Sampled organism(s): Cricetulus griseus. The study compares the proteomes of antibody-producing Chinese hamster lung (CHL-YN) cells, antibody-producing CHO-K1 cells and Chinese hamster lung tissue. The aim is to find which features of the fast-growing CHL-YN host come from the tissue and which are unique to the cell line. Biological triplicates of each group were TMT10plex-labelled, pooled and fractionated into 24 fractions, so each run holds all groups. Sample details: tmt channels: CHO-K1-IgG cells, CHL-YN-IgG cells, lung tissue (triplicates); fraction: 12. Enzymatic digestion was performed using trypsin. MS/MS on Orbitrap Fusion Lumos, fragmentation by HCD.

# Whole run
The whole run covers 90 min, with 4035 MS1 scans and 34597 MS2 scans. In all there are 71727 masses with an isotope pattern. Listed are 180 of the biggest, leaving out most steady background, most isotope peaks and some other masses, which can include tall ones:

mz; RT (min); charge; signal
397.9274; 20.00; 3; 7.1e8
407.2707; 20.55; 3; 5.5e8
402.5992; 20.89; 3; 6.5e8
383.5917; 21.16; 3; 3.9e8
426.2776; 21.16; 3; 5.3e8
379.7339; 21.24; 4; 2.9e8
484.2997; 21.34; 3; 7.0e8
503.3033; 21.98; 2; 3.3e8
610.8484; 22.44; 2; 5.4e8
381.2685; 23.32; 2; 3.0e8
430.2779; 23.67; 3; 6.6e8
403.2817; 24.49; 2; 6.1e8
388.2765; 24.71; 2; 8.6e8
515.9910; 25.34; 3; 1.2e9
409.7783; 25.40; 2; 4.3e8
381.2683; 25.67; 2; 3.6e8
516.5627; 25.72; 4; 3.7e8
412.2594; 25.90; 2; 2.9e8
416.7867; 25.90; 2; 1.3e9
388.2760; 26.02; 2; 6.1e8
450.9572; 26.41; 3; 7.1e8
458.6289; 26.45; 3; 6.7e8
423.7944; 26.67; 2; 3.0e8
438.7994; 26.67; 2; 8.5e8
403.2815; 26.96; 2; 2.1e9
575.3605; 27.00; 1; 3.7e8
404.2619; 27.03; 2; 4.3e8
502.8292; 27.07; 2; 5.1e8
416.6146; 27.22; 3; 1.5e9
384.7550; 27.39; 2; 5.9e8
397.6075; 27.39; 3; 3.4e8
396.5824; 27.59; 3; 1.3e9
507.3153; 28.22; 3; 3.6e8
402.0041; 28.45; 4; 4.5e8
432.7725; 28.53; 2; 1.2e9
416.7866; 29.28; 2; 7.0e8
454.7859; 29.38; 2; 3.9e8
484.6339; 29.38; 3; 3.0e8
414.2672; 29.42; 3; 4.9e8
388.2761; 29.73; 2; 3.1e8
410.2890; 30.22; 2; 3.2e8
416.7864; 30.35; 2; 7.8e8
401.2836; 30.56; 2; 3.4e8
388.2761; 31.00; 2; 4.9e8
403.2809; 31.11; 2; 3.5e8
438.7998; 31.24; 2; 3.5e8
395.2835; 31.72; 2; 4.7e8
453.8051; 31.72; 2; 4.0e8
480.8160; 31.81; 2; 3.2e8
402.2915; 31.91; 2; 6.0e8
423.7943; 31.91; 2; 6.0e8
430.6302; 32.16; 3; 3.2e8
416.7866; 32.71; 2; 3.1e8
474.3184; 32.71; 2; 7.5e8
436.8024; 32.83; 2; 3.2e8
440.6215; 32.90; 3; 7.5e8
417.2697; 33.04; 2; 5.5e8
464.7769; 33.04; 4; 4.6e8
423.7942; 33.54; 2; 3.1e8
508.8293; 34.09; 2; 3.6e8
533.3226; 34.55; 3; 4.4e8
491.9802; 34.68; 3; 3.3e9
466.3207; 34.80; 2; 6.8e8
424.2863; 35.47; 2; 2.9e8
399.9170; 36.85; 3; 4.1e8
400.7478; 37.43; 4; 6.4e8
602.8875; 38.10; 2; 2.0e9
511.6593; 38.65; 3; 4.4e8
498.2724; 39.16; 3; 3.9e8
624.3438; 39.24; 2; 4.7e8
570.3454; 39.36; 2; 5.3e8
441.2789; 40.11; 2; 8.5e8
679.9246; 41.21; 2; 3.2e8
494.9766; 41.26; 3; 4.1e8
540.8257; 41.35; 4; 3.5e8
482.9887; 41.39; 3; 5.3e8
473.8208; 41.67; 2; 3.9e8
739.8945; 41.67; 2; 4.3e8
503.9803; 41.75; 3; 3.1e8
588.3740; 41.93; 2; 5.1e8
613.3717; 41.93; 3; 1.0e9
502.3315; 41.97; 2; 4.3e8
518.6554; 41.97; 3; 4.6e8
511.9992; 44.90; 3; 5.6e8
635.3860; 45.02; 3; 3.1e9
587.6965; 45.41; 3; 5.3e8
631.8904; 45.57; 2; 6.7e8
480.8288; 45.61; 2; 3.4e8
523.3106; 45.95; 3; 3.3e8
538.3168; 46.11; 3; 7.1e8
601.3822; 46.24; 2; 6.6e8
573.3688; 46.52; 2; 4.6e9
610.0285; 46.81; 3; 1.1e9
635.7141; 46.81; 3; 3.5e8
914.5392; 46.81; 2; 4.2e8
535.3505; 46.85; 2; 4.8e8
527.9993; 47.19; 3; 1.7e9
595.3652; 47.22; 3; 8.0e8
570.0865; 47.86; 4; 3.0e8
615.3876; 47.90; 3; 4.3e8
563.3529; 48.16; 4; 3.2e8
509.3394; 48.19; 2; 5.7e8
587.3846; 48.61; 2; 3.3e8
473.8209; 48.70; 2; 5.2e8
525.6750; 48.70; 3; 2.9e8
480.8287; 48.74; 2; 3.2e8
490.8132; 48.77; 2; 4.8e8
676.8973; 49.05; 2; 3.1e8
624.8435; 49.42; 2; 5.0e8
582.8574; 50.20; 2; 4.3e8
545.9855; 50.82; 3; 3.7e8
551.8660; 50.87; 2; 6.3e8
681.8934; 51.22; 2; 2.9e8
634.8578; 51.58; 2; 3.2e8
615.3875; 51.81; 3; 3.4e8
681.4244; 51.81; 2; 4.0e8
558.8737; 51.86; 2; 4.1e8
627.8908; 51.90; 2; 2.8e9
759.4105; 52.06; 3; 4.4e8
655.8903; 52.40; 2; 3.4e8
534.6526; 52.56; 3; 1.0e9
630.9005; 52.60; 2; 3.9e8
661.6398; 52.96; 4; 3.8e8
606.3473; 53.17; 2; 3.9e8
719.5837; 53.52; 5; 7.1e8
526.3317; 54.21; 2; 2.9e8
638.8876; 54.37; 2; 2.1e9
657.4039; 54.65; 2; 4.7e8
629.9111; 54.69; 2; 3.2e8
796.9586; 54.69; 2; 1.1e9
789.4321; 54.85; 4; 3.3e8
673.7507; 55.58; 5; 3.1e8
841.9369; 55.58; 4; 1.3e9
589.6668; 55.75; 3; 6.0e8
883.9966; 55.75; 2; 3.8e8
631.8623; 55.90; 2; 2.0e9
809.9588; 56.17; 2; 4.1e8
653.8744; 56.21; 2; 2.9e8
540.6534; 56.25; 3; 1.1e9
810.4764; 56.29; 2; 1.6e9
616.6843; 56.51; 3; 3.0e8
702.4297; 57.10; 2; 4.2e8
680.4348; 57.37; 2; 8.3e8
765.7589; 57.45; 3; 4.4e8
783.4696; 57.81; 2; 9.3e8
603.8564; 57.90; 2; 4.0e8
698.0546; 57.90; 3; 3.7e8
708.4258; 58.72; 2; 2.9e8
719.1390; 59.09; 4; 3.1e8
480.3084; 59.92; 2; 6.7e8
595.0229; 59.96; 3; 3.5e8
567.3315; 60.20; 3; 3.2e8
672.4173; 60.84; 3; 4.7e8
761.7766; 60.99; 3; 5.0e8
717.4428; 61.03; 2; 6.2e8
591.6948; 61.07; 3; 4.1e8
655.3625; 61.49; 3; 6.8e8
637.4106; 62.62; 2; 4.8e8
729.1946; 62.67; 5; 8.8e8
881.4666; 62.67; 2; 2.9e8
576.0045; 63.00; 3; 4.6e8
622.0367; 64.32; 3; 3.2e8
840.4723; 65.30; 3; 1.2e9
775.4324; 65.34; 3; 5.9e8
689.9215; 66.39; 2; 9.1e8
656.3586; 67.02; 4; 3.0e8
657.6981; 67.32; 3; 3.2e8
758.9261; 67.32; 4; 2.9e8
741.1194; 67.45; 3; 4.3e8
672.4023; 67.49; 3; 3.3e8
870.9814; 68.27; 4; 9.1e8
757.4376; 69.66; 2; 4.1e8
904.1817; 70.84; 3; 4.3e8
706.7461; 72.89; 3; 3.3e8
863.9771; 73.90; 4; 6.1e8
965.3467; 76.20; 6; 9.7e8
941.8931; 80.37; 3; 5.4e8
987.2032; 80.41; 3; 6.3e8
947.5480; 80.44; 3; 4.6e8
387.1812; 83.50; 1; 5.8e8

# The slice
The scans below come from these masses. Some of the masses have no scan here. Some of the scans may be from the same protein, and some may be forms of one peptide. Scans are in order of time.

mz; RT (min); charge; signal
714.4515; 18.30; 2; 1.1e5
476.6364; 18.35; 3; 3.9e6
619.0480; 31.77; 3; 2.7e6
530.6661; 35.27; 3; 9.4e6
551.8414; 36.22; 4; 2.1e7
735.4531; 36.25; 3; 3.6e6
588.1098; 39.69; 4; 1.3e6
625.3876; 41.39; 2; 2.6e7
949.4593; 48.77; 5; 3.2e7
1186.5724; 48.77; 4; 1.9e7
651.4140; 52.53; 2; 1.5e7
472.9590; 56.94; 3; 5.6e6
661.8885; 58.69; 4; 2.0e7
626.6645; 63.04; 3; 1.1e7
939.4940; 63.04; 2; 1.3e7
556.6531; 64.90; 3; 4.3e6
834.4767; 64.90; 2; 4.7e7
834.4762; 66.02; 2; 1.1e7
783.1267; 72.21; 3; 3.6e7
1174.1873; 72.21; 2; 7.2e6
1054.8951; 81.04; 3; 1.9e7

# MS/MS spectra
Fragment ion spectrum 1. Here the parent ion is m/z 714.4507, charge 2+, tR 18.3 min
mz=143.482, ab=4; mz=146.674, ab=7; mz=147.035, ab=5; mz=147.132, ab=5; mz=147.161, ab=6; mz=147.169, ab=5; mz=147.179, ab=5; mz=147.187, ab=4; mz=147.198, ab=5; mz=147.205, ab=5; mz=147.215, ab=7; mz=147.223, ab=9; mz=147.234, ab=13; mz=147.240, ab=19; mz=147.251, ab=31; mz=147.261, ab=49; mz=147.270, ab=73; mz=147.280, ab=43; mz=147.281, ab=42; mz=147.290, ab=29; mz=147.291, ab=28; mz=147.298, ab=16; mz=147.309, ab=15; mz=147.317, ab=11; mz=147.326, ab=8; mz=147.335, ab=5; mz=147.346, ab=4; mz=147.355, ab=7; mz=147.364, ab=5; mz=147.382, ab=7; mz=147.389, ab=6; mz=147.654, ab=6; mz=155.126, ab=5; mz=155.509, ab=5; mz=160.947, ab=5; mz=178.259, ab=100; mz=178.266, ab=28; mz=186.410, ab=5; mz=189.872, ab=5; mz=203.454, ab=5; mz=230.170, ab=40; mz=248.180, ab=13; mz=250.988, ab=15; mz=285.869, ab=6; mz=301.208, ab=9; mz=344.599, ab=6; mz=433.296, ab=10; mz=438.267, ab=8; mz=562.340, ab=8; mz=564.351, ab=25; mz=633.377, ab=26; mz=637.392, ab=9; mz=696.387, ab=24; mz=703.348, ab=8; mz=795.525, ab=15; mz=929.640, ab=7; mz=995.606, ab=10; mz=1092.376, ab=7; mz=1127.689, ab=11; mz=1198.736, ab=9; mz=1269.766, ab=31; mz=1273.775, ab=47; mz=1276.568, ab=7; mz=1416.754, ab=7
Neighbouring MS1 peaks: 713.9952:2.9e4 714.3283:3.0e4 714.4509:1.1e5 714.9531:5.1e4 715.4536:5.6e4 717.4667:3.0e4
Proposed peptides:
1. (+229.16)-AHK(+229.16)AEGK(+229.16) (90%)
From: Peroxiredoxin-5 (Prdx5, G3I887)
Peaks accounted for:
230.17 → tag ion
301.21 → b1
433.30 → y2
438.27 → b2
562.34 → y3
564.35 → y6++
633.38 → y4
795.53 → b3
995.61 → b5
1127.69 → y6

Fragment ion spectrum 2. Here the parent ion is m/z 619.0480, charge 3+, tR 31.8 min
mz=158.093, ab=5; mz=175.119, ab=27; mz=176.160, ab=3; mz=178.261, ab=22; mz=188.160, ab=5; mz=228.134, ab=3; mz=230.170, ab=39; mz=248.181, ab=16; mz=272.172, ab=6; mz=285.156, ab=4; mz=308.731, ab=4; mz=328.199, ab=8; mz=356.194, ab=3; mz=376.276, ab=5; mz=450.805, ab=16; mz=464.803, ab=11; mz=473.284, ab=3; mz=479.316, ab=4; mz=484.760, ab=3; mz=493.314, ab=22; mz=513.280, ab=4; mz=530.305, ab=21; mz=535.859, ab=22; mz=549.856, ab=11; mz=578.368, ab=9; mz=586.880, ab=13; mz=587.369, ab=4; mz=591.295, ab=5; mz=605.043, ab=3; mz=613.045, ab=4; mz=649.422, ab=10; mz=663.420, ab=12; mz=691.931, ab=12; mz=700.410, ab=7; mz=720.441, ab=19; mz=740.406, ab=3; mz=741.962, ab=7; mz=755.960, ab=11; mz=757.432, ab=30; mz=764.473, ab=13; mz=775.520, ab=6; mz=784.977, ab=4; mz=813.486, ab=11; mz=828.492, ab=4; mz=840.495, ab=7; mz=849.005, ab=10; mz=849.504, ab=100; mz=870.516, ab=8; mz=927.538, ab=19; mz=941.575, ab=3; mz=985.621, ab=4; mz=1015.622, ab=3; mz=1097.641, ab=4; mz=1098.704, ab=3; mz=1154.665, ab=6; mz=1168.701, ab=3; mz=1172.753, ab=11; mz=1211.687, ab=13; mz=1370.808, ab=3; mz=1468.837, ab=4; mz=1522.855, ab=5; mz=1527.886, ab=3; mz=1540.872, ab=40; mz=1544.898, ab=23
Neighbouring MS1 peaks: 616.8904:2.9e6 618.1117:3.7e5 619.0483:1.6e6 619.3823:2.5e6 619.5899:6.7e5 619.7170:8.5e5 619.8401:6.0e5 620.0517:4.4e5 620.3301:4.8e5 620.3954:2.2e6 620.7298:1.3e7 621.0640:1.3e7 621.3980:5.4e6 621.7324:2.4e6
Proposed peptides:
1. (+229.16)-GK(+229.16)GGDIQ(-17.03)PVSVK(+229.16) (30%)
From: a variant or close relative of 10 kDa heat shock protein, mitochondrial (H671_2g6480, A0A061ID29), if the peptide is right
Peaks accounted for:
230.17 → tag ion
376.28 → y1
613.05 → precursor-H2O+++
784.98 → y11++
1097.64 → b7
1154.67 → y9
1211.69 → y10

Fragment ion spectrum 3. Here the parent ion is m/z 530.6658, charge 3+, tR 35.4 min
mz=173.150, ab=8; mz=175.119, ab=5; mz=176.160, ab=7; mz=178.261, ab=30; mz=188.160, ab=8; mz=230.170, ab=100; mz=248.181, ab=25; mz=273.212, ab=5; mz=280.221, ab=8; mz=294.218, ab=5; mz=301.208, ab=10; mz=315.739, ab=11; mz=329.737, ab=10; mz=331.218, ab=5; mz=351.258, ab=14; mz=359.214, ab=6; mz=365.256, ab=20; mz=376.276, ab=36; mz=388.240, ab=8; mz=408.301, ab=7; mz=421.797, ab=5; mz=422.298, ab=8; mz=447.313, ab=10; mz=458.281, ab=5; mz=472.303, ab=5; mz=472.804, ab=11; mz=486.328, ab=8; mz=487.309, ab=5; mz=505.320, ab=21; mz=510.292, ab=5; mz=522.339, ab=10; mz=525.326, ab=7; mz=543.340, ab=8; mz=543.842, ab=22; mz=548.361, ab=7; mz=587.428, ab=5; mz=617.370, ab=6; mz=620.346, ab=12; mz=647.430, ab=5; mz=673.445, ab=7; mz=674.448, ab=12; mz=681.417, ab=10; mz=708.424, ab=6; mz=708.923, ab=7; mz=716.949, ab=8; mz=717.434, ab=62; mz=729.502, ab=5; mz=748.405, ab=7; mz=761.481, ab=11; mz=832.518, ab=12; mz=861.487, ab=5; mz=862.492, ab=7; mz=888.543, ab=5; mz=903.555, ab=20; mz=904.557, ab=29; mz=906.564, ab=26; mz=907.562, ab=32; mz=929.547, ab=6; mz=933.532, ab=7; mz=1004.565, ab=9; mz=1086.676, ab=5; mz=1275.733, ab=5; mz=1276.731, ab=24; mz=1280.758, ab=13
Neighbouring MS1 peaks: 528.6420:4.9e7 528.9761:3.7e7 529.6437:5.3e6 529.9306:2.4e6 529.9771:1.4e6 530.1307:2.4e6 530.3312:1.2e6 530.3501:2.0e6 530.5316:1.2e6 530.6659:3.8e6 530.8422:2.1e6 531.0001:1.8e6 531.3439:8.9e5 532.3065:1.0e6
Proposed peptides:
1. (+229.16)-K(+229.16)AALQDEK(+229.16) (99%)
From: Cytochrome P450 4B1-like protein (H671_2g6891, A0A061IG32)
Peaks accounted for:
230.17 → tag ion
294.22 → b1++
329.74 → b2++
365.26 → b3++
376.28 → y1
421.80 → b4++
487.31 → y2-H2O
505.32 → y2
543.34 → b6++
587.43 → b1
620.35 → y3
729.50 → b3
748.41 → y4
861.49 → y5

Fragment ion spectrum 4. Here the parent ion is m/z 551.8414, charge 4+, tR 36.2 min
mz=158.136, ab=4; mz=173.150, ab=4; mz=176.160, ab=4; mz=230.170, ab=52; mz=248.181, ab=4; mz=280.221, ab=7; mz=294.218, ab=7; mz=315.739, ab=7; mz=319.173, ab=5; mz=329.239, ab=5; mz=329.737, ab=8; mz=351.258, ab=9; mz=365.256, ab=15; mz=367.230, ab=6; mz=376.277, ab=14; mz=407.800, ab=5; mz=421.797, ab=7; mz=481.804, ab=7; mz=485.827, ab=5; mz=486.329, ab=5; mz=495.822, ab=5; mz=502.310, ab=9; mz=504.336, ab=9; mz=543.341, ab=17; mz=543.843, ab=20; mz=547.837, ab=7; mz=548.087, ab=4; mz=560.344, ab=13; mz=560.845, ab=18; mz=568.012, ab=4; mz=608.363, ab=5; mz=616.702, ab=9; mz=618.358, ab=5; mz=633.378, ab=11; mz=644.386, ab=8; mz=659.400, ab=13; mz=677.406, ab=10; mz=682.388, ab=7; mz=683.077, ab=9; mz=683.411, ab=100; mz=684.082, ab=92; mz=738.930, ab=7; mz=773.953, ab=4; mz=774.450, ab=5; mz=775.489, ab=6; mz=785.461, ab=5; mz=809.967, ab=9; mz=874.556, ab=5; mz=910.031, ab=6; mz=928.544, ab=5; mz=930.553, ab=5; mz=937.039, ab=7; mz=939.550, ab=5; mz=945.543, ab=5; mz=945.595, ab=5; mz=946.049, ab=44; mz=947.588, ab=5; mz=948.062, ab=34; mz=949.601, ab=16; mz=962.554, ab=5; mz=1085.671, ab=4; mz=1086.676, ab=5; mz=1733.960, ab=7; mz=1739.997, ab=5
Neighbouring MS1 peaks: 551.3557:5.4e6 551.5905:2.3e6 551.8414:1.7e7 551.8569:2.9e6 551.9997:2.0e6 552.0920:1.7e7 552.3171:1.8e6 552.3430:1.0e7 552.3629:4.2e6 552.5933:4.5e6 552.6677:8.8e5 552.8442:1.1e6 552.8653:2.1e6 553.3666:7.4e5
Relative to scan 3, the neutral mass is about 614.36 Da heavier. Recurring here: that scan's b1++, b2++, b3++, b4++, b6++ and y1.
Proposed peptides:
1. (+229.16)-K(+229.16)AALQDEK(+229.16)EQK(+229.16) (99%)
From: Cytochrome P450 4B1-like protein (H671_2g6891, A0A061IG32)
Peaks accounted for:
230.17 → tag ion
294.22 → b1++
329.74 → b2++
365.26 → b3++
376.28 → y1
421.80 → b4++
485.83 → b5++
486.33 → y2-H2O
495.82 → y4++
504.34 → y2
543.34 → b6++
543.84 → b6++ isotope
560.34 → y5++
560.85 → y5++ isotope
633.38 → y3
773.95 → y9++
774.45 → y9++ isotope
1085.67 → b6
1086.68 → b6 isotope

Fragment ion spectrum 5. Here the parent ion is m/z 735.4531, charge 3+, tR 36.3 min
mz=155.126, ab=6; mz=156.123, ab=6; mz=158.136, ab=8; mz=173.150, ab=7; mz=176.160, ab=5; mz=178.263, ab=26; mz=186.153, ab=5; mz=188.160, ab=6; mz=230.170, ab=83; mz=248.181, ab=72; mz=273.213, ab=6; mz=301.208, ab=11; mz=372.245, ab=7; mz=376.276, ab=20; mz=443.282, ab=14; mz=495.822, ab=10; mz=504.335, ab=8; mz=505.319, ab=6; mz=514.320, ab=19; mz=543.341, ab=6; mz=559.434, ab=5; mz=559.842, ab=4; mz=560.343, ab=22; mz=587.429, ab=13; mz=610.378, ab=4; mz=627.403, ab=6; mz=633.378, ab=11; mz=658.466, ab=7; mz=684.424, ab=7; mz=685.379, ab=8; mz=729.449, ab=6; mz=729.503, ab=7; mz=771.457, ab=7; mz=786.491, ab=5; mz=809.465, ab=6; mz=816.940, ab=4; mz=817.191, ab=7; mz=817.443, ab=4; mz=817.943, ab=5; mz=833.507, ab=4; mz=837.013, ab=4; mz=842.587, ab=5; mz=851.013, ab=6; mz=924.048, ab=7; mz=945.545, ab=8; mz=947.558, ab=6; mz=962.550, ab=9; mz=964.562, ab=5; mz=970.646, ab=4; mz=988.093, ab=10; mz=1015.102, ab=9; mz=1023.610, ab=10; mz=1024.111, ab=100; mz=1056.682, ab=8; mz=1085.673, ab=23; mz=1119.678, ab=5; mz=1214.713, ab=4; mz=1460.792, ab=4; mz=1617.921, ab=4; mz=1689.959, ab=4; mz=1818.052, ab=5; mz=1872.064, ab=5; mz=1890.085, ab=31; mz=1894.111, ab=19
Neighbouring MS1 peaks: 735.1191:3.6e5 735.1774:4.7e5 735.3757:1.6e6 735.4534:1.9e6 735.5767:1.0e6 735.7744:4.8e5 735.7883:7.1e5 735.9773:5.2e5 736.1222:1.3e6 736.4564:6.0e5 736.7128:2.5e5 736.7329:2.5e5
Same neutral mass as scan 4, in a different charge state and at about the same time. Shared peaks include that scan's b6, b6++, y1, y2, y3, y4++ and y5++.
Proposed peptides:
1. (+229.16)-K(+229.16)AALQDEK(+229.16)EQK(+229.16) (99%)
From: Cytochrome P450 4B1-like protein (H671_2g6891, A0A061IG32)
Peaks accounted for:
230.17 → tag ion
376.28 → y1
495.82 → y4++
504.34 → y2
543.34 → b6++
559.43 → a1
560.34 → y5++
587.43 → b1
633.38 → y3
658.47 → b2
729.45 → precursor-H2O+++
729.50 → b3
786.49 → b8++
809.47 → y10++
842.59 → b4
851.01 → b9++
970.65 → b5
1085.67 → b6
1119.68 → y5
1214.71 → b7
1617.92 → y10

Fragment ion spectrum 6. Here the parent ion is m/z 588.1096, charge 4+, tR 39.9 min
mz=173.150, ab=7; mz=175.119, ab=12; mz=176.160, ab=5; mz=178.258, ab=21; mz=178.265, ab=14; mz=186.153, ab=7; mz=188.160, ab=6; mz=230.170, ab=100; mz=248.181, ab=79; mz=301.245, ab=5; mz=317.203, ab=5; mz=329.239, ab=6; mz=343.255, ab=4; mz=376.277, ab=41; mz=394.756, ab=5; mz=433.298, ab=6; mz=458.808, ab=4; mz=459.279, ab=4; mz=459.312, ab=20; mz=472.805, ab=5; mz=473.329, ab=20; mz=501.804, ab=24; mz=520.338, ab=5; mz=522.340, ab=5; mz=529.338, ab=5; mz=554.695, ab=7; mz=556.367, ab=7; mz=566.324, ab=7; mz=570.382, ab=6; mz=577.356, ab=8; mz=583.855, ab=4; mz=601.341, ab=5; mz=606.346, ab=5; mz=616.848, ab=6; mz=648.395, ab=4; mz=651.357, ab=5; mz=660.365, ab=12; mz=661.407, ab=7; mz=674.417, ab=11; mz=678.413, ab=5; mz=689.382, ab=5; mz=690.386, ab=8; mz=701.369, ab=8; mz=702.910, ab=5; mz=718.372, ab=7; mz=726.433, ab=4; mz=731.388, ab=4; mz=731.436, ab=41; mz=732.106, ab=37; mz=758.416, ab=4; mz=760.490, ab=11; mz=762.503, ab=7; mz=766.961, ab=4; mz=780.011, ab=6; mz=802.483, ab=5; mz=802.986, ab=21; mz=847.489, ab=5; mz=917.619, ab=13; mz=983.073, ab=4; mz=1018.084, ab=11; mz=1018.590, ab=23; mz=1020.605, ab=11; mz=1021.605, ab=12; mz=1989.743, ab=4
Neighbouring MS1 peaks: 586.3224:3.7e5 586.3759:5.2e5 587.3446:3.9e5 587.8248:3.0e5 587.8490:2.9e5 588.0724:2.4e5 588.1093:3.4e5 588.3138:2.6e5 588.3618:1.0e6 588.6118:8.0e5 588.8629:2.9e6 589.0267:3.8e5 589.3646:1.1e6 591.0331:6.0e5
Proposed peptides:
1. (+229.16)-SNK(+229.16)VDETSLPSK(+229.16)K(+229.16) (99%)
From: Membrane-associated guanylate kinase, WW and PDZ domain-containing protein 3 (Magi3, A0A9J7F3P4)
Peaks accounted for:
230.17 → tag ion
317.20 → b1
376.28 → y1
394.76 → b3++
459.31 → y4++
501.80 → b5++
566.32 → b6++
583.86 → precursor-NH3++++
616.85 → b7++
651.36 → b8-H2O++
660.37 → b8++
674.42 → y8++
678.41 → y12+++
917.62 → y4

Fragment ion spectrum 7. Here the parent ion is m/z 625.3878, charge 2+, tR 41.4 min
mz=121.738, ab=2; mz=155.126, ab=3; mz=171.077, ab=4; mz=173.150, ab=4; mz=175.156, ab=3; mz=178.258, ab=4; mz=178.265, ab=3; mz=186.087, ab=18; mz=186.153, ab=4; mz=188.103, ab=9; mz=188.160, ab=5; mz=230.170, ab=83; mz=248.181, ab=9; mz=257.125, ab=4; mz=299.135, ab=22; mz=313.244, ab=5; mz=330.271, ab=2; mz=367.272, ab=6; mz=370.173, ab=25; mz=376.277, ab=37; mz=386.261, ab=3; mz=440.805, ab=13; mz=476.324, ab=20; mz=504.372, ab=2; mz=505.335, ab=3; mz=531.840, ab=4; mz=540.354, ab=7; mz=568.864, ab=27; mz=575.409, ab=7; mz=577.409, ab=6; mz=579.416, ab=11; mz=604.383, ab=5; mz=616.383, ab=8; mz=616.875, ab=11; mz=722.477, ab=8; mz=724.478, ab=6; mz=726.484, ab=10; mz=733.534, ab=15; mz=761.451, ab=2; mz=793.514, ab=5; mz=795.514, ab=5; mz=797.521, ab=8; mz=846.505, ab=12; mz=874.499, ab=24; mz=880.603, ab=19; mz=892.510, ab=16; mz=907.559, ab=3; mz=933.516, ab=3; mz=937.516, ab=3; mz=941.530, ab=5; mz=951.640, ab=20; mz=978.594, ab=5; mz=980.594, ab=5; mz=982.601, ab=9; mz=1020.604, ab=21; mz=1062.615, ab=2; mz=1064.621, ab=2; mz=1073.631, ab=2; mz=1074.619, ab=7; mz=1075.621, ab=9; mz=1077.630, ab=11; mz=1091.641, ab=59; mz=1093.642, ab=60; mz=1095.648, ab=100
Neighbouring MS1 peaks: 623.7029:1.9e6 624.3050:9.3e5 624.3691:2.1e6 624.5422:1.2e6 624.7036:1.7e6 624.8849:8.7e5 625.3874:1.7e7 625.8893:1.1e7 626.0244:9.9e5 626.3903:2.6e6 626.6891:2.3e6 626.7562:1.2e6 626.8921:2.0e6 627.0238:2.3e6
Proposed peptides:
1. (+42.01)-AGQAFK(+229.16)K(+229.16) (99%)
From: 10 kDa heat shock protein, mitochondrial (H671_2g6480, A0A061ID29)
Peaks accounted for:
171.08 → b2
230.17 → tag ion
257.13 → GQA internal
299.14 → b3
370.17 → b4
376.28 → y1
476.32 → y4++
531.84 → y5-NH3++
540.35 → y5++
568.86 → y6++
616.38 → precursor-H2O++
616.88 → precursor-NH3++
733.53 → y2
846.51 → a6
874.50 → b6
880.60 → y3
951.64 → y4

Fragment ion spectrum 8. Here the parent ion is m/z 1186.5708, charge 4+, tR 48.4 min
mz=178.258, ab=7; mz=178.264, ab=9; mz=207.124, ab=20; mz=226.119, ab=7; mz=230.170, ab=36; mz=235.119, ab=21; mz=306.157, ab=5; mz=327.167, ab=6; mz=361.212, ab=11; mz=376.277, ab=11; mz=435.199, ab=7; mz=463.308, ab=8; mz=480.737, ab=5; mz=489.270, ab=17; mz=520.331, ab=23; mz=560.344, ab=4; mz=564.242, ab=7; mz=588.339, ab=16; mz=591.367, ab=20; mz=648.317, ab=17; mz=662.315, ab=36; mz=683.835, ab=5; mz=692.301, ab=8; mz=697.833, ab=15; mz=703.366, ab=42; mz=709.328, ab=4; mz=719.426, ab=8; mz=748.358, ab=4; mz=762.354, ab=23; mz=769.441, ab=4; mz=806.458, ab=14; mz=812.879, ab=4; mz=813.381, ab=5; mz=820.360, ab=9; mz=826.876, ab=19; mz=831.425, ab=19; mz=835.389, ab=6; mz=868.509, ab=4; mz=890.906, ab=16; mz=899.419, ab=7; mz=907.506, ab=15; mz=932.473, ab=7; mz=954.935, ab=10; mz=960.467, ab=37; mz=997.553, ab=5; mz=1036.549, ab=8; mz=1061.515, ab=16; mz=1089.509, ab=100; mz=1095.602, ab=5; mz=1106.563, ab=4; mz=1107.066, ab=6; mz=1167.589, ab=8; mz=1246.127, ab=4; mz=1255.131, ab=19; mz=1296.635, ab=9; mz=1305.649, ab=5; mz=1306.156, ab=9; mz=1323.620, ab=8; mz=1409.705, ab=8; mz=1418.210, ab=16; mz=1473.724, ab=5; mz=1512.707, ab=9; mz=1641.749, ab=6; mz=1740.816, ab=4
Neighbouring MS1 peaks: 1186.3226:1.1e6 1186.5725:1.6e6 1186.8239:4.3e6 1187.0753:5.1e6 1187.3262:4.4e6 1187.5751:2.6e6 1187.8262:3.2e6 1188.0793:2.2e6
Proposed peptides:
1. (+229.16)-MQVDQEEPHAEEQQPQTPAENK(+229.16)VESEEMETSQAGSK(+229.16) (99%)
From: Heat shock 70 kDa protein 4 (Hspa4, A0A9J7JVZ4)
Peaks accounted for:
207.12 → PH-CO internal
226.12 → QP internal
230.17 → tag ion
235.12 → PH internal
306.16 → PHA internal
327.17 → PQT internal
361.21 → b1
376.28 → y1
435.20 → EPHA internal
463.31 → y2
489.27 → b2
520.33 → y3
560.34 → a3
564.24 → PHAEE internal
588.34 → b3
591.37 → y4
662.32 → b9++
692.30 → PHAEEQ internal
697.83 → b10++
703.37 → b4
719.43 → y5
762.35 → b11++
769.44 → PAENK(+229.16) internal
806.46 → y6
826.88 → b12++
831.43 → b5
868.51 → PAENK(+229.16)V internal
890.91 → b13++
907.51 → y7
932.47 → a6
954.94 → b14++
960.47 → b6
1036.55 → y8
1061.52 → a7
1089.51 → b7
1106.56 → y16++
1107.07 → y16++ isotope
1167.59 → y9
1246.13 → y19-H2O++
1255.13 → y19++
1296.64 → y10
1305.65 → y20++
1306.16 → y20++ isotope
1323.62 → b9
1409.71 → y22-NH3++
1418.21 → y22++
1473.72 → y23-NH3++
1512.71 → y12
1641.75 → y13
1740.82 → y14

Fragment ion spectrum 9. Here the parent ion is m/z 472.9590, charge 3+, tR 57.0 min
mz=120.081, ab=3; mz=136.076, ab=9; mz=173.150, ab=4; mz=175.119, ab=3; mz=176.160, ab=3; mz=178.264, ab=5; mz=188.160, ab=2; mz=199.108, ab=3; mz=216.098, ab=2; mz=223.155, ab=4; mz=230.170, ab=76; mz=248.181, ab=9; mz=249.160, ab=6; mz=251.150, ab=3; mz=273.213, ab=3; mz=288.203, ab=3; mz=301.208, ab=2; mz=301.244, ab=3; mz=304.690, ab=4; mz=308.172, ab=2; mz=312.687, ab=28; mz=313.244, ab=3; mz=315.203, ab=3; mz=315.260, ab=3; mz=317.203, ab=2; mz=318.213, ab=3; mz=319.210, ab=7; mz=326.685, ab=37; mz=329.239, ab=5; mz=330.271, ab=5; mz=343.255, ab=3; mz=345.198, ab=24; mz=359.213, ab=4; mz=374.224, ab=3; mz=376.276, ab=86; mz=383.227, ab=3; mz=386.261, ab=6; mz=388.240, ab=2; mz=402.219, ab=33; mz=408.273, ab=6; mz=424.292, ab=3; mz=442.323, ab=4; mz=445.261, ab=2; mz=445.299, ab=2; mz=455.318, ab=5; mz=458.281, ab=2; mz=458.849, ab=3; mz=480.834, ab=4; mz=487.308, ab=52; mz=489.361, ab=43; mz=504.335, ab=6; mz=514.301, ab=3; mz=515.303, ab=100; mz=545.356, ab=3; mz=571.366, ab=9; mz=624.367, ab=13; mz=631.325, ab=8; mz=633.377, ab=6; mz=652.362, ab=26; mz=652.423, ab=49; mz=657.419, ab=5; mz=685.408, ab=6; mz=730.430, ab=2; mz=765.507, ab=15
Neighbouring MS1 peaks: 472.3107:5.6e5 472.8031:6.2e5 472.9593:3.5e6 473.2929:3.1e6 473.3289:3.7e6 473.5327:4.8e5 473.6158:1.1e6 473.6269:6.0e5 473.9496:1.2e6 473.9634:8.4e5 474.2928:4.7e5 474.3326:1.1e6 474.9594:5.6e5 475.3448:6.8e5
Proposed peptides:
1. (+229.16)-N(+0.98)GIHLYLK(+229.16) (99%)
From: Cytochrome P450 4B1-like protein (H671_2g6891, A0A061IG32)
Peaks accounted for:
136.08 → Imm-Y
223.16 → IH-CO internal
230.17 → tag ion
251.15 → IH internal
308.17 → GIH internal
317.20 → a1
326.69 → b4++
345.20 → b1
374.22 → a2
376.28 → y1
383.23 → b5++
402.22 → b2
487.31 → a3
489.36 → y2
515.30 → b3
624.37 → a4
652.36 → b4
652.42 → y3
765.51 → y4

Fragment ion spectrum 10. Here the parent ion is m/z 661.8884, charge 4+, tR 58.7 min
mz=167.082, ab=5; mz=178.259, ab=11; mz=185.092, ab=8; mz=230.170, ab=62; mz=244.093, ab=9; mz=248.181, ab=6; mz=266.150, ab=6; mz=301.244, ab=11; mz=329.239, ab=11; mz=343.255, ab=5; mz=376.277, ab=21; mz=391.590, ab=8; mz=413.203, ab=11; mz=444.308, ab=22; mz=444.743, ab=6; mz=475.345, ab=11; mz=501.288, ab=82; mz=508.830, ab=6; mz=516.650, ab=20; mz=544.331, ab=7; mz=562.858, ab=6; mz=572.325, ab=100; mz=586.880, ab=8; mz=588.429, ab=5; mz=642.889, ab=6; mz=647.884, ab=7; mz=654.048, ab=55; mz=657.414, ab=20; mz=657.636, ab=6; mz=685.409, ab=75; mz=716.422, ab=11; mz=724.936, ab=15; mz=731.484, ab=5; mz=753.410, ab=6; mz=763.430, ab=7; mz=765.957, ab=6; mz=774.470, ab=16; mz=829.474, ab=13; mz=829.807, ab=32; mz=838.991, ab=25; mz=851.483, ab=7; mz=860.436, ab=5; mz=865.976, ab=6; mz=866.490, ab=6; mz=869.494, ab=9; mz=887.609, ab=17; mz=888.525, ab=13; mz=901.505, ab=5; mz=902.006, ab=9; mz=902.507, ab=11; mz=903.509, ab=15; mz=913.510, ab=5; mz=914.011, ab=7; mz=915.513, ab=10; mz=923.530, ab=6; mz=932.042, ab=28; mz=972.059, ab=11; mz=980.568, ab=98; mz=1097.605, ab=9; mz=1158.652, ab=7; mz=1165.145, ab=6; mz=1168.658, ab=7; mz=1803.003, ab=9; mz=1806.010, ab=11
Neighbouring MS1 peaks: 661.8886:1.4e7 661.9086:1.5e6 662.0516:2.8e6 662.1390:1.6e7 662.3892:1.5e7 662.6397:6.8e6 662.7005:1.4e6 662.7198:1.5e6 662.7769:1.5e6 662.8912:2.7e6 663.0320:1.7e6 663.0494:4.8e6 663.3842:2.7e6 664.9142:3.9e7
Proposed peptides:
1. (+229.16)-VGDAIPSVEVFEREPGK(+229.16)K(+229.16) (99%)
From: Peroxiredoxin-5 (Prdx5, G3I887)
Peaks accounted for:
167.08 → PS-H2O internal
185.09 → PS internal
230.17 → tag ion
244.09 → GDA internal
301.24 → a1
329.24 → b1
376.28 → y1
391.59 → y6+++
413.20 → PSVE internal
444.31 → y4++
501.29 → b3
508.83 → y5++
516.65 → y9+++
544.33 → a4
572.33 → b4
586.88 → y6++
642.89 → y7-NH3++
654.05 → y13+++
657.41 → a5
657.64 → precursor-NH3++++
685.41 → b5
716.42 → y8-NH3++
724.94 → y8++
765.96 → y9-NH3++
774.47 → y9++
838.99 → y10++
851.48 → b7-H2O
869.49 → b7
887.61 → y4
888.53 → y11++
923.53 → y12-NH3++
932.04 → y12++
972.06 → y13-NH3++
980.57 → y13++
1097.61 → b9
1158.65 → y17++

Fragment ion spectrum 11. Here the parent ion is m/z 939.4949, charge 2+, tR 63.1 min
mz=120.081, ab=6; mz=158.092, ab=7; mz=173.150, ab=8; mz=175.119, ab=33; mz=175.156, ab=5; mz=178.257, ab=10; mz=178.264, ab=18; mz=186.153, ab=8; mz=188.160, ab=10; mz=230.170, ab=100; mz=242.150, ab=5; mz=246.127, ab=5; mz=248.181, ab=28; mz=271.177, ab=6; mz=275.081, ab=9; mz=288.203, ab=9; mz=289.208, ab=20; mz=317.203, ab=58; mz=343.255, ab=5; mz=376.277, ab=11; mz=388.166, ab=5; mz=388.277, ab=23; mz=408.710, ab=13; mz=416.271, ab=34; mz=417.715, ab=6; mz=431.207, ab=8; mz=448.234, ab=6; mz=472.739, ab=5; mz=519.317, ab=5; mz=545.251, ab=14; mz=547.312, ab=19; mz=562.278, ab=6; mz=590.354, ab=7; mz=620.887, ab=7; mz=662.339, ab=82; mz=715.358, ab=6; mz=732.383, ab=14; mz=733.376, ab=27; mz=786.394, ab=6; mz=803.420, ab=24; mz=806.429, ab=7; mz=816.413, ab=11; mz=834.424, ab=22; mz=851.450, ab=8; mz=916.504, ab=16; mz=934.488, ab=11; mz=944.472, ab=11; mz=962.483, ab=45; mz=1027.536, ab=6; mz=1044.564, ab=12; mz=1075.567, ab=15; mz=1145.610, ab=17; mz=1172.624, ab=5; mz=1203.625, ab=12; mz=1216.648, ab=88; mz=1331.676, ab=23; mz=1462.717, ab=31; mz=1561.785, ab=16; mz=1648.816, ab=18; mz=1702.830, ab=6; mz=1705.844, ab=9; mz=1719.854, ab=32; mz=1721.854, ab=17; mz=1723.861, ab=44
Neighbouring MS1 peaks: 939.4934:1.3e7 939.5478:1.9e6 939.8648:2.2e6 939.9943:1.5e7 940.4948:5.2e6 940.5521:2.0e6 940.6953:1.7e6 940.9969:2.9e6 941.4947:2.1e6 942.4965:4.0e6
Proposed peptides:
1. (+229.16)-SVMDATQIAGLNC(+57.02)LR (99%)
From: Heat shock 70 kDa protein 4 (Hspa4, A0A9J7JVZ4)
Peaks accounted for:
158.09 → y1-NH3
175.12 → y1
230.17 → tag ion
242.15 → QI internal
271.18 → y2-NH3
275.08 → NC(+57.02) internal
288.20 → y2
289.21 → a1
317.20 → b1
388.17 → LNC(+57.02) internal
388.28 → a2
416.27 → b2
431.21 → y3-NH3
448.23 → y3
519.32 → a3
545.25 → y4-NH3
547.31 → b3
562.28 → y4
662.34 → b4
732.38 → y6
733.38 → b5
786.39 → y7-NH3
803.42 → y7
806.43 → a6
816.41 → b6-H2O
834.42 → b6
916.50 → y8
934.49 → a7
944.47 → b7-H2O
962.48 → b7
1027.54 → y9-NH3
1044.56 → y9
1075.57 → b8
1145.61 → y10
1203.63 → b10
1216.65 → y11
1331.68 → y12
1462.72 → y13
1561.79 → y14

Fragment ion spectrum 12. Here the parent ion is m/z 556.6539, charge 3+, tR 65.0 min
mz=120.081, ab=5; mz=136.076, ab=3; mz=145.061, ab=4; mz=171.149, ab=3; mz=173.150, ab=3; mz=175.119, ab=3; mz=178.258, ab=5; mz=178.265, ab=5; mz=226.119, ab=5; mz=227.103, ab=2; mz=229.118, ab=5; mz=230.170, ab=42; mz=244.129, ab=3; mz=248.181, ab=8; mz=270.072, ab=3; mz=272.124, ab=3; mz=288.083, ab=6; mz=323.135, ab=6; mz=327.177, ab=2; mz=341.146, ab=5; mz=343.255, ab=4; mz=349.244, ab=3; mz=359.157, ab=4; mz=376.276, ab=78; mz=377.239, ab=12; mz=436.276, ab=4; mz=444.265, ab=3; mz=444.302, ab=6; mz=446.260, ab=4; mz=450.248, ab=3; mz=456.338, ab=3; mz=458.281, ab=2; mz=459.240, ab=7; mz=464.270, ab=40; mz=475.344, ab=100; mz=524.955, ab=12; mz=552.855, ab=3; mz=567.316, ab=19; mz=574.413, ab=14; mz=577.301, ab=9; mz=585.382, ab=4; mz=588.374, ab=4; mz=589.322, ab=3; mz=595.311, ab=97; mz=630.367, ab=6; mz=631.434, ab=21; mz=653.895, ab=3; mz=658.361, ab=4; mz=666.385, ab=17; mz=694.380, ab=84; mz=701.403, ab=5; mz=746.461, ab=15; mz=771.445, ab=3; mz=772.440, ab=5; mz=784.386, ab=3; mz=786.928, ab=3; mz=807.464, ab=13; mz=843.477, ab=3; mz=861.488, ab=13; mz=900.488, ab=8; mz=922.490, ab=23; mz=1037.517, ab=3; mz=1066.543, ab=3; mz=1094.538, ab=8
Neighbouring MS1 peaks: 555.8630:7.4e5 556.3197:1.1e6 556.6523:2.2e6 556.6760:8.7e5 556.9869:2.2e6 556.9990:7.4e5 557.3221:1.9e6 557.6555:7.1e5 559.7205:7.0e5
Proposed peptides:
1. (+229.16)-FSMVIDN(+0.98)GVVK(+229.16) (99%)
From: Peroxiredoxin-5 (Prdx5, G3I887)
Peaks accounted for:
120.08 → Imm-F
229.12 → ID internal
230.17 → tag ion
272.12 → N(+0.98)GV internal
288.08 → DN(+0.98)G internal
349.24 → a1
376.28 → y1
377.24 → b1
436.28 → a2
446.26 → b2-H2O
464.27 → b2
475.34 → y2
567.32 → a3
574.41 → y3
577.30 → b3-H2O
595.31 → b3
631.43 → y4
666.39 → a4
694.38 → b4
746.46 → y5
807.46 → b5
843.48 → y6-H2O
861.49 → y6
922.49 → b6
1037.52 → b7
1066.54 → a8
1094.54 → b8

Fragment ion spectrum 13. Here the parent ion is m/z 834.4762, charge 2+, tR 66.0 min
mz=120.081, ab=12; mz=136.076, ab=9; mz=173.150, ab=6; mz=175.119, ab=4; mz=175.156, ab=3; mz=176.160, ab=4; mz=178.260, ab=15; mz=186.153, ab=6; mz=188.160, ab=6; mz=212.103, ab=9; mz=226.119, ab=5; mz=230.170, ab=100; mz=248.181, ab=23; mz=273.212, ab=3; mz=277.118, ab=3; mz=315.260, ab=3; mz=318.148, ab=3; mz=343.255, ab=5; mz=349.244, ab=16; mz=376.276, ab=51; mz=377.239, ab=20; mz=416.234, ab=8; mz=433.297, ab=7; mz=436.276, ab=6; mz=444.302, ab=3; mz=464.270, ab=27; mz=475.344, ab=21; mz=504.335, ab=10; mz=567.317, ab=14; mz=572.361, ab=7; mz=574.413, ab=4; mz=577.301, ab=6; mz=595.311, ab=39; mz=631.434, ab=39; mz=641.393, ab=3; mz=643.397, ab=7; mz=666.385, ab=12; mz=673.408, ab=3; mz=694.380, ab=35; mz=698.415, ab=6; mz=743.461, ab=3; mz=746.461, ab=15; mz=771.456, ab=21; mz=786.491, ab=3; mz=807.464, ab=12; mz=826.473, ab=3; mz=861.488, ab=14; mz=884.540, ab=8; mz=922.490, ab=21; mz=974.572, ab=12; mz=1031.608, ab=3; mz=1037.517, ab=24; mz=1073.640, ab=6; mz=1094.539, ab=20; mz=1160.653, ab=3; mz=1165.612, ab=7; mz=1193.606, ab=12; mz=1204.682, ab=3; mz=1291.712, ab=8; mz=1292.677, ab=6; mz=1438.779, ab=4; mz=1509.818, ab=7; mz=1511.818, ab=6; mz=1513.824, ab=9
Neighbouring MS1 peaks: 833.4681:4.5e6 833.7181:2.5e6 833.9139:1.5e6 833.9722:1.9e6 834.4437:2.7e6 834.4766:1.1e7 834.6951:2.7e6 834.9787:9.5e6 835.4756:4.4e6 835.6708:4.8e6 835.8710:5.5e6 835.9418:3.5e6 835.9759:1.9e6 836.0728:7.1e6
The same neutral mass as scan 12, at another charge. The peaks in common include scan 12's b7, b8, y1, y2, y3, y4, y5 and y6.
Proposed peptides:
1. (+229.16)-FSMVIDN(+0.98)GVVK(+229.16) (99%)
From: Peroxiredoxin-5 (Prdx5, G3I887)
Peaks accounted for:
120.08 → Imm-F
230.17 → tag ion
318.15 → SMV internal
349.24 → a1
376.28 → y1
377.24 → b1
436.28 → a2
464.27 → b2
475.34 → y2
567.32 → a3
574.41 → y3
577.30 → b3-H2O
595.31 → b3
631.43 → y4
666.39 → a4
694.38 → b4
746.46 → y5
807.46 → b5
861.49 → y6
922.49 → b6
974.57 → y7
1037.52 → b7
1073.64 → y8
1094.54 → b8
1165.61 → a9
1193.61 → b9
1204.68 → y9
1291.71 → y10
1292.68 → b10

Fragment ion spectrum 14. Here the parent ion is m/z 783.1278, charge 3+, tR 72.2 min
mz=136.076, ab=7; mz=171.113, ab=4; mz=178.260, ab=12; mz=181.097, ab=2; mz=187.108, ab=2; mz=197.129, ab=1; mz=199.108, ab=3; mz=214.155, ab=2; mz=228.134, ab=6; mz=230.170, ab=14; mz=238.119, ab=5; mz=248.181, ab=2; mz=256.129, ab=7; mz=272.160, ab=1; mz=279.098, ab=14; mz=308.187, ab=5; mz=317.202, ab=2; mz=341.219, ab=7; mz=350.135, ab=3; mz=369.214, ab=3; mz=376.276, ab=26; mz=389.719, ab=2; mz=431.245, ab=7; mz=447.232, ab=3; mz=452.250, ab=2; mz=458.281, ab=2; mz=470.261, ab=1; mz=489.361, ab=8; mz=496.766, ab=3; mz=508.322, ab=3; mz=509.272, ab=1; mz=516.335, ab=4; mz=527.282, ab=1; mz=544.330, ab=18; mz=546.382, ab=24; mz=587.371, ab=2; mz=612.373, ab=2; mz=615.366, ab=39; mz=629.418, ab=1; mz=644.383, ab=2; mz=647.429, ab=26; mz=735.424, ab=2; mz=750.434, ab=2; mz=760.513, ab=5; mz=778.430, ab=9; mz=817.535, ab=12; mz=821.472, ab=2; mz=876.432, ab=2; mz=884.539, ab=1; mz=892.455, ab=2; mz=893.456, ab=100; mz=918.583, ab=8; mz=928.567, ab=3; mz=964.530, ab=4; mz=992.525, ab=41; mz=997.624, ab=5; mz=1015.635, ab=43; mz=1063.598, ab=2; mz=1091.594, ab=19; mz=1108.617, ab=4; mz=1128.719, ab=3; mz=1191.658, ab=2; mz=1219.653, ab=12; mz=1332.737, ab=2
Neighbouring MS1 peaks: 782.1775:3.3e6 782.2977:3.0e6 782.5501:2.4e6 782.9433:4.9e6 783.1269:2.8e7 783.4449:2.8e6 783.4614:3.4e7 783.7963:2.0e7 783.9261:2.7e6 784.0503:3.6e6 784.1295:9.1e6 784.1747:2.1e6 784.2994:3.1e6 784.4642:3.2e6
Proposed peptides:
1. (+229.16)-SNLAYDVVQLPTGLTGIK(+229.16) (50%)
2. (+229.16)-SNIAYDVVQLPTGLTGIK(+229.16) (50%)
The sequence fits with Ile and with Leu.
From: Heat shock 70 kDa protein 4 (Hspa4, A0A9J7JVZ4)
Peaks accounted for (first sequence):
136.08 → Imm-Y
171.11 → GL internal
181.10 → PT-H2O internal
199.11 → PT internal
228.13 → NL internal
230.17 → tag ion
238.12 → PTG-H2O internal
256.13 → PTG internal
272.16 → TGL internal
279.10 → YD internal
317.20 → b1
341.22 → VQL internal
350.14 → AYD internal
369.21 → LPTG internal
376.28 → y1
431.25 → b2
470.26 → PTGLT internal
489.36 → y2
508.32 → y8++
516.34 → a3
527.28 → PTGLTG internal
544.33 → b3
546.38 → y3
587.37 → a4
615.37 → b4
629.42 → y4-H2O
647.43 → y4
750.43 → a5
760.51 → y5
778.43 → b5
817.54 → y6
876.43 → b6-NH3
893.46 → b6
918.58 → y7
964.53 → a7
992.53 → b7
997.62 → y8-H2O
1015.64 → y8
1063.60 → a8
1091.59 → b8
1128.72 → y9
1191.66 → a9
1219.65 → b9
1332.74 → b10

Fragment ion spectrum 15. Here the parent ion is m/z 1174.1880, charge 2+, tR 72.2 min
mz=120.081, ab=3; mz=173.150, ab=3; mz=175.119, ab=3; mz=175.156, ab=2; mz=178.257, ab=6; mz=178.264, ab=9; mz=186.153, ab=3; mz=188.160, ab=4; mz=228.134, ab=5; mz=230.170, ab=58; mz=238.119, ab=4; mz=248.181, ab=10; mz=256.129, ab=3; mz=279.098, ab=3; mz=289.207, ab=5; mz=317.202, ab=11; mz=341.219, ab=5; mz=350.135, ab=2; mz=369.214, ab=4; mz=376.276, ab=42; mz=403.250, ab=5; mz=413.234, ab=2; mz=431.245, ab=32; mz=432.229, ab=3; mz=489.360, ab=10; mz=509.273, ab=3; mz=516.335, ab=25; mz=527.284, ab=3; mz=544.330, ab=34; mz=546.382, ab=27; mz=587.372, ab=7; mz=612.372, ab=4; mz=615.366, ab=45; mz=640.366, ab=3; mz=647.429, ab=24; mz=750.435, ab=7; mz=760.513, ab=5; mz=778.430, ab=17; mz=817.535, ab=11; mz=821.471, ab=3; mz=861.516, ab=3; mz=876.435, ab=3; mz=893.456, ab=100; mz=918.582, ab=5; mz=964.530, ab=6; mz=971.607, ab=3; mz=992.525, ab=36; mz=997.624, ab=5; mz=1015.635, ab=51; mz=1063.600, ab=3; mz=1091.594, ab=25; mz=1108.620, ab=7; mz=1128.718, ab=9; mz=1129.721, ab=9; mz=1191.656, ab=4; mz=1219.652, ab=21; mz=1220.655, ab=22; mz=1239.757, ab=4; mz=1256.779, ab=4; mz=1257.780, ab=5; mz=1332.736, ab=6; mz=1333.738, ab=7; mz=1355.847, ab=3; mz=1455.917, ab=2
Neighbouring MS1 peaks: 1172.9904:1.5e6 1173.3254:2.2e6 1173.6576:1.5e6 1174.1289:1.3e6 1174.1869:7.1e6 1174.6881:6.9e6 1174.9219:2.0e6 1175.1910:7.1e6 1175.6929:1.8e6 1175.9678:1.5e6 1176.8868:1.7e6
Proposed peptides:
1. (+229.16)-SNLAYDVVQLPTGLTGIK(+229.16) (50%)
2. (+229.16)-SNIAYDVVQLPTGLTGIK(+229.16) (50%)
The sequence fits with Ile and with Leu.
From: Heat shock 70 kDa protein 4 (Hspa4, A0A9J7JVZ4)
Peaks accounted for (first sequence):
228.13 → NL internal
230.17 → tag ion
238.12 → PTG-H2O internal
256.13 → PTG internal
279.10 → YD internal
289.21 → a1
317.20 → b1
341.22 → VQL internal
350.14 → AYD internal
369.21 → LPTG internal
376.28 → y1
403.25 → a2
413.23 → b2-H2O
431.25 → b2
489.36 → y2
516.34 → a3
527.28 → PTGLTG internal
544.33 → b3
546.38 → y3
587.37 → a4
615.37 → b4
647.43 → y4
750.44 → a5
760.51 → y5
778.43 → b5
817.54 → y6
876.44 → b6-NH3
893.46 → b6
918.58 → y7
964.53 → a7
992.53 → b7
997.62 → y8-H2O
1015.64 → y8
1063.60 → a8
1091.59 → b8
1128.72 → y9
1129.72 → y9 isotope
1191.66 → a9
1219.65 → b9
1220.66 → b9 isotope
1239.76 → y10-NH3
1256.78 → y10
1257.78 → y10 isotope
1332.74 → b10
1333.74 → b10 isotope
1355.85 → y11

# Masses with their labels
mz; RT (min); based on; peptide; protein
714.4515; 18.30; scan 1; (+229.16)-AHK(+229.16)AEGK(+229.16); Prdx5
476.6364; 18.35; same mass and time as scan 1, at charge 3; (+229.16)-AHK(+229.16)AEGK(+229.16); Prdx5
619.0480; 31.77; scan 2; (+229.16)-GK(+229.16)GGDIQ(-17.03)PVSVK(+229.16) (only a guess); a variant or close relative of 10 kDa heat shock protein, mitochondrial (A0A061ID29), if the peptide is right
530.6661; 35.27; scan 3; (+229.16)-K(+229.16)AALQDEK(+229.16); Cytochrome P450 4B1-like protein (A0A061IG32)
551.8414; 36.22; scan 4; (+229.16)-K(+229.16)AALQDEK(+229.16)EQK(+229.16); Cytochrome P450 4B1-like protein (A0A061IG32)
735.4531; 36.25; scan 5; (+229.16)-K(+229.16)AALQDEK(+229.16)EQK(+229.16); Cytochrome P450 4B1-like protein (A0A061IG32)
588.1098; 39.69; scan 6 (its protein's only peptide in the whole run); (+229.16)-SNK(+229.16)VDETSLPSK(+229.16)K(+229.16); Magi3 (rests on one peptide)
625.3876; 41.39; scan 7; (+42.01)-AGQAFK(+229.16)K(+229.16); 10 kDa heat shock protein, mitochondrial (A0A061ID29)
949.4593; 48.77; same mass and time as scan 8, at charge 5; (+229.16)-MQVDQEEPHAEEQQPQTPAENK(+229.16)VESEEMETSQAGSK(+229.16); Hspa4
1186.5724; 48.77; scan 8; (+229.16)-MQVDQEEPHAEEQQPQTPAENK(+229.16)VESEEMETSQAGSK(+229.16); Hspa4
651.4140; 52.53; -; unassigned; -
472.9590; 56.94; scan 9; (+229.16)-N(+0.98)GIHLYLK(+229.16); Cytochrome P450 4B1-like protein (A0A061IG32)
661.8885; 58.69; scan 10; (+229.16)-VGDAIPSVEVFEREPGK(+229.16)K(+229.16); Prdx5
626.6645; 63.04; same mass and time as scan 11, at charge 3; (+229.16)-SVMDATQIAGLNC(+57.02)LR; Hspa4
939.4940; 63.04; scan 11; (+229.16)-SVMDATQIAGLNC(+57.02)LR; Hspa4
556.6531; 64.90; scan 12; (+229.16)-FSMVIDN(+0.98)GVVK(+229.16); Prdx5
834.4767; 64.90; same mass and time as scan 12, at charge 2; (+229.16)-FSMVIDN(+0.98)GVVK(+229.16); Prdx5
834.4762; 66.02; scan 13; (+229.16)-FSMVIDN(+0.98)GVVK(+229.16); Prdx5
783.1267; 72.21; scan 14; (+229.16)-SNLAYDVVQLPTGLTGIK(+229.16) (I or L uncertain); Hspa4
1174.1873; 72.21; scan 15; (+229.16)-SNLAYDVVQLPTGLTGIK(+229.16) (I or L uncertain); Hspa4
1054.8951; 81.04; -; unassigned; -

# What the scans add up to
- Scans 1, 10, 12 and 13: 3 peptides of Peroxiredoxin-5 (Prdx5, G3I887). These scans cover residues 57-74, 139-145 and 180-190 of its 213 residues.
- Scans 3, 4, 5 and 9: 3 peptides of Cytochrome P450 4B1-like protein (H671_2g6891, A0A061IG32). These scans cover residues 306-316 and 537-544 of its 550 residues.
- Scans 8, 11, 14 and 15: 3 peptides of Heat shock 70 kDa protein 4 (Hspa4, A0A9J7JVZ4). These scans cover residues 85-102, 155-169 and 522-557 of its 840 residues.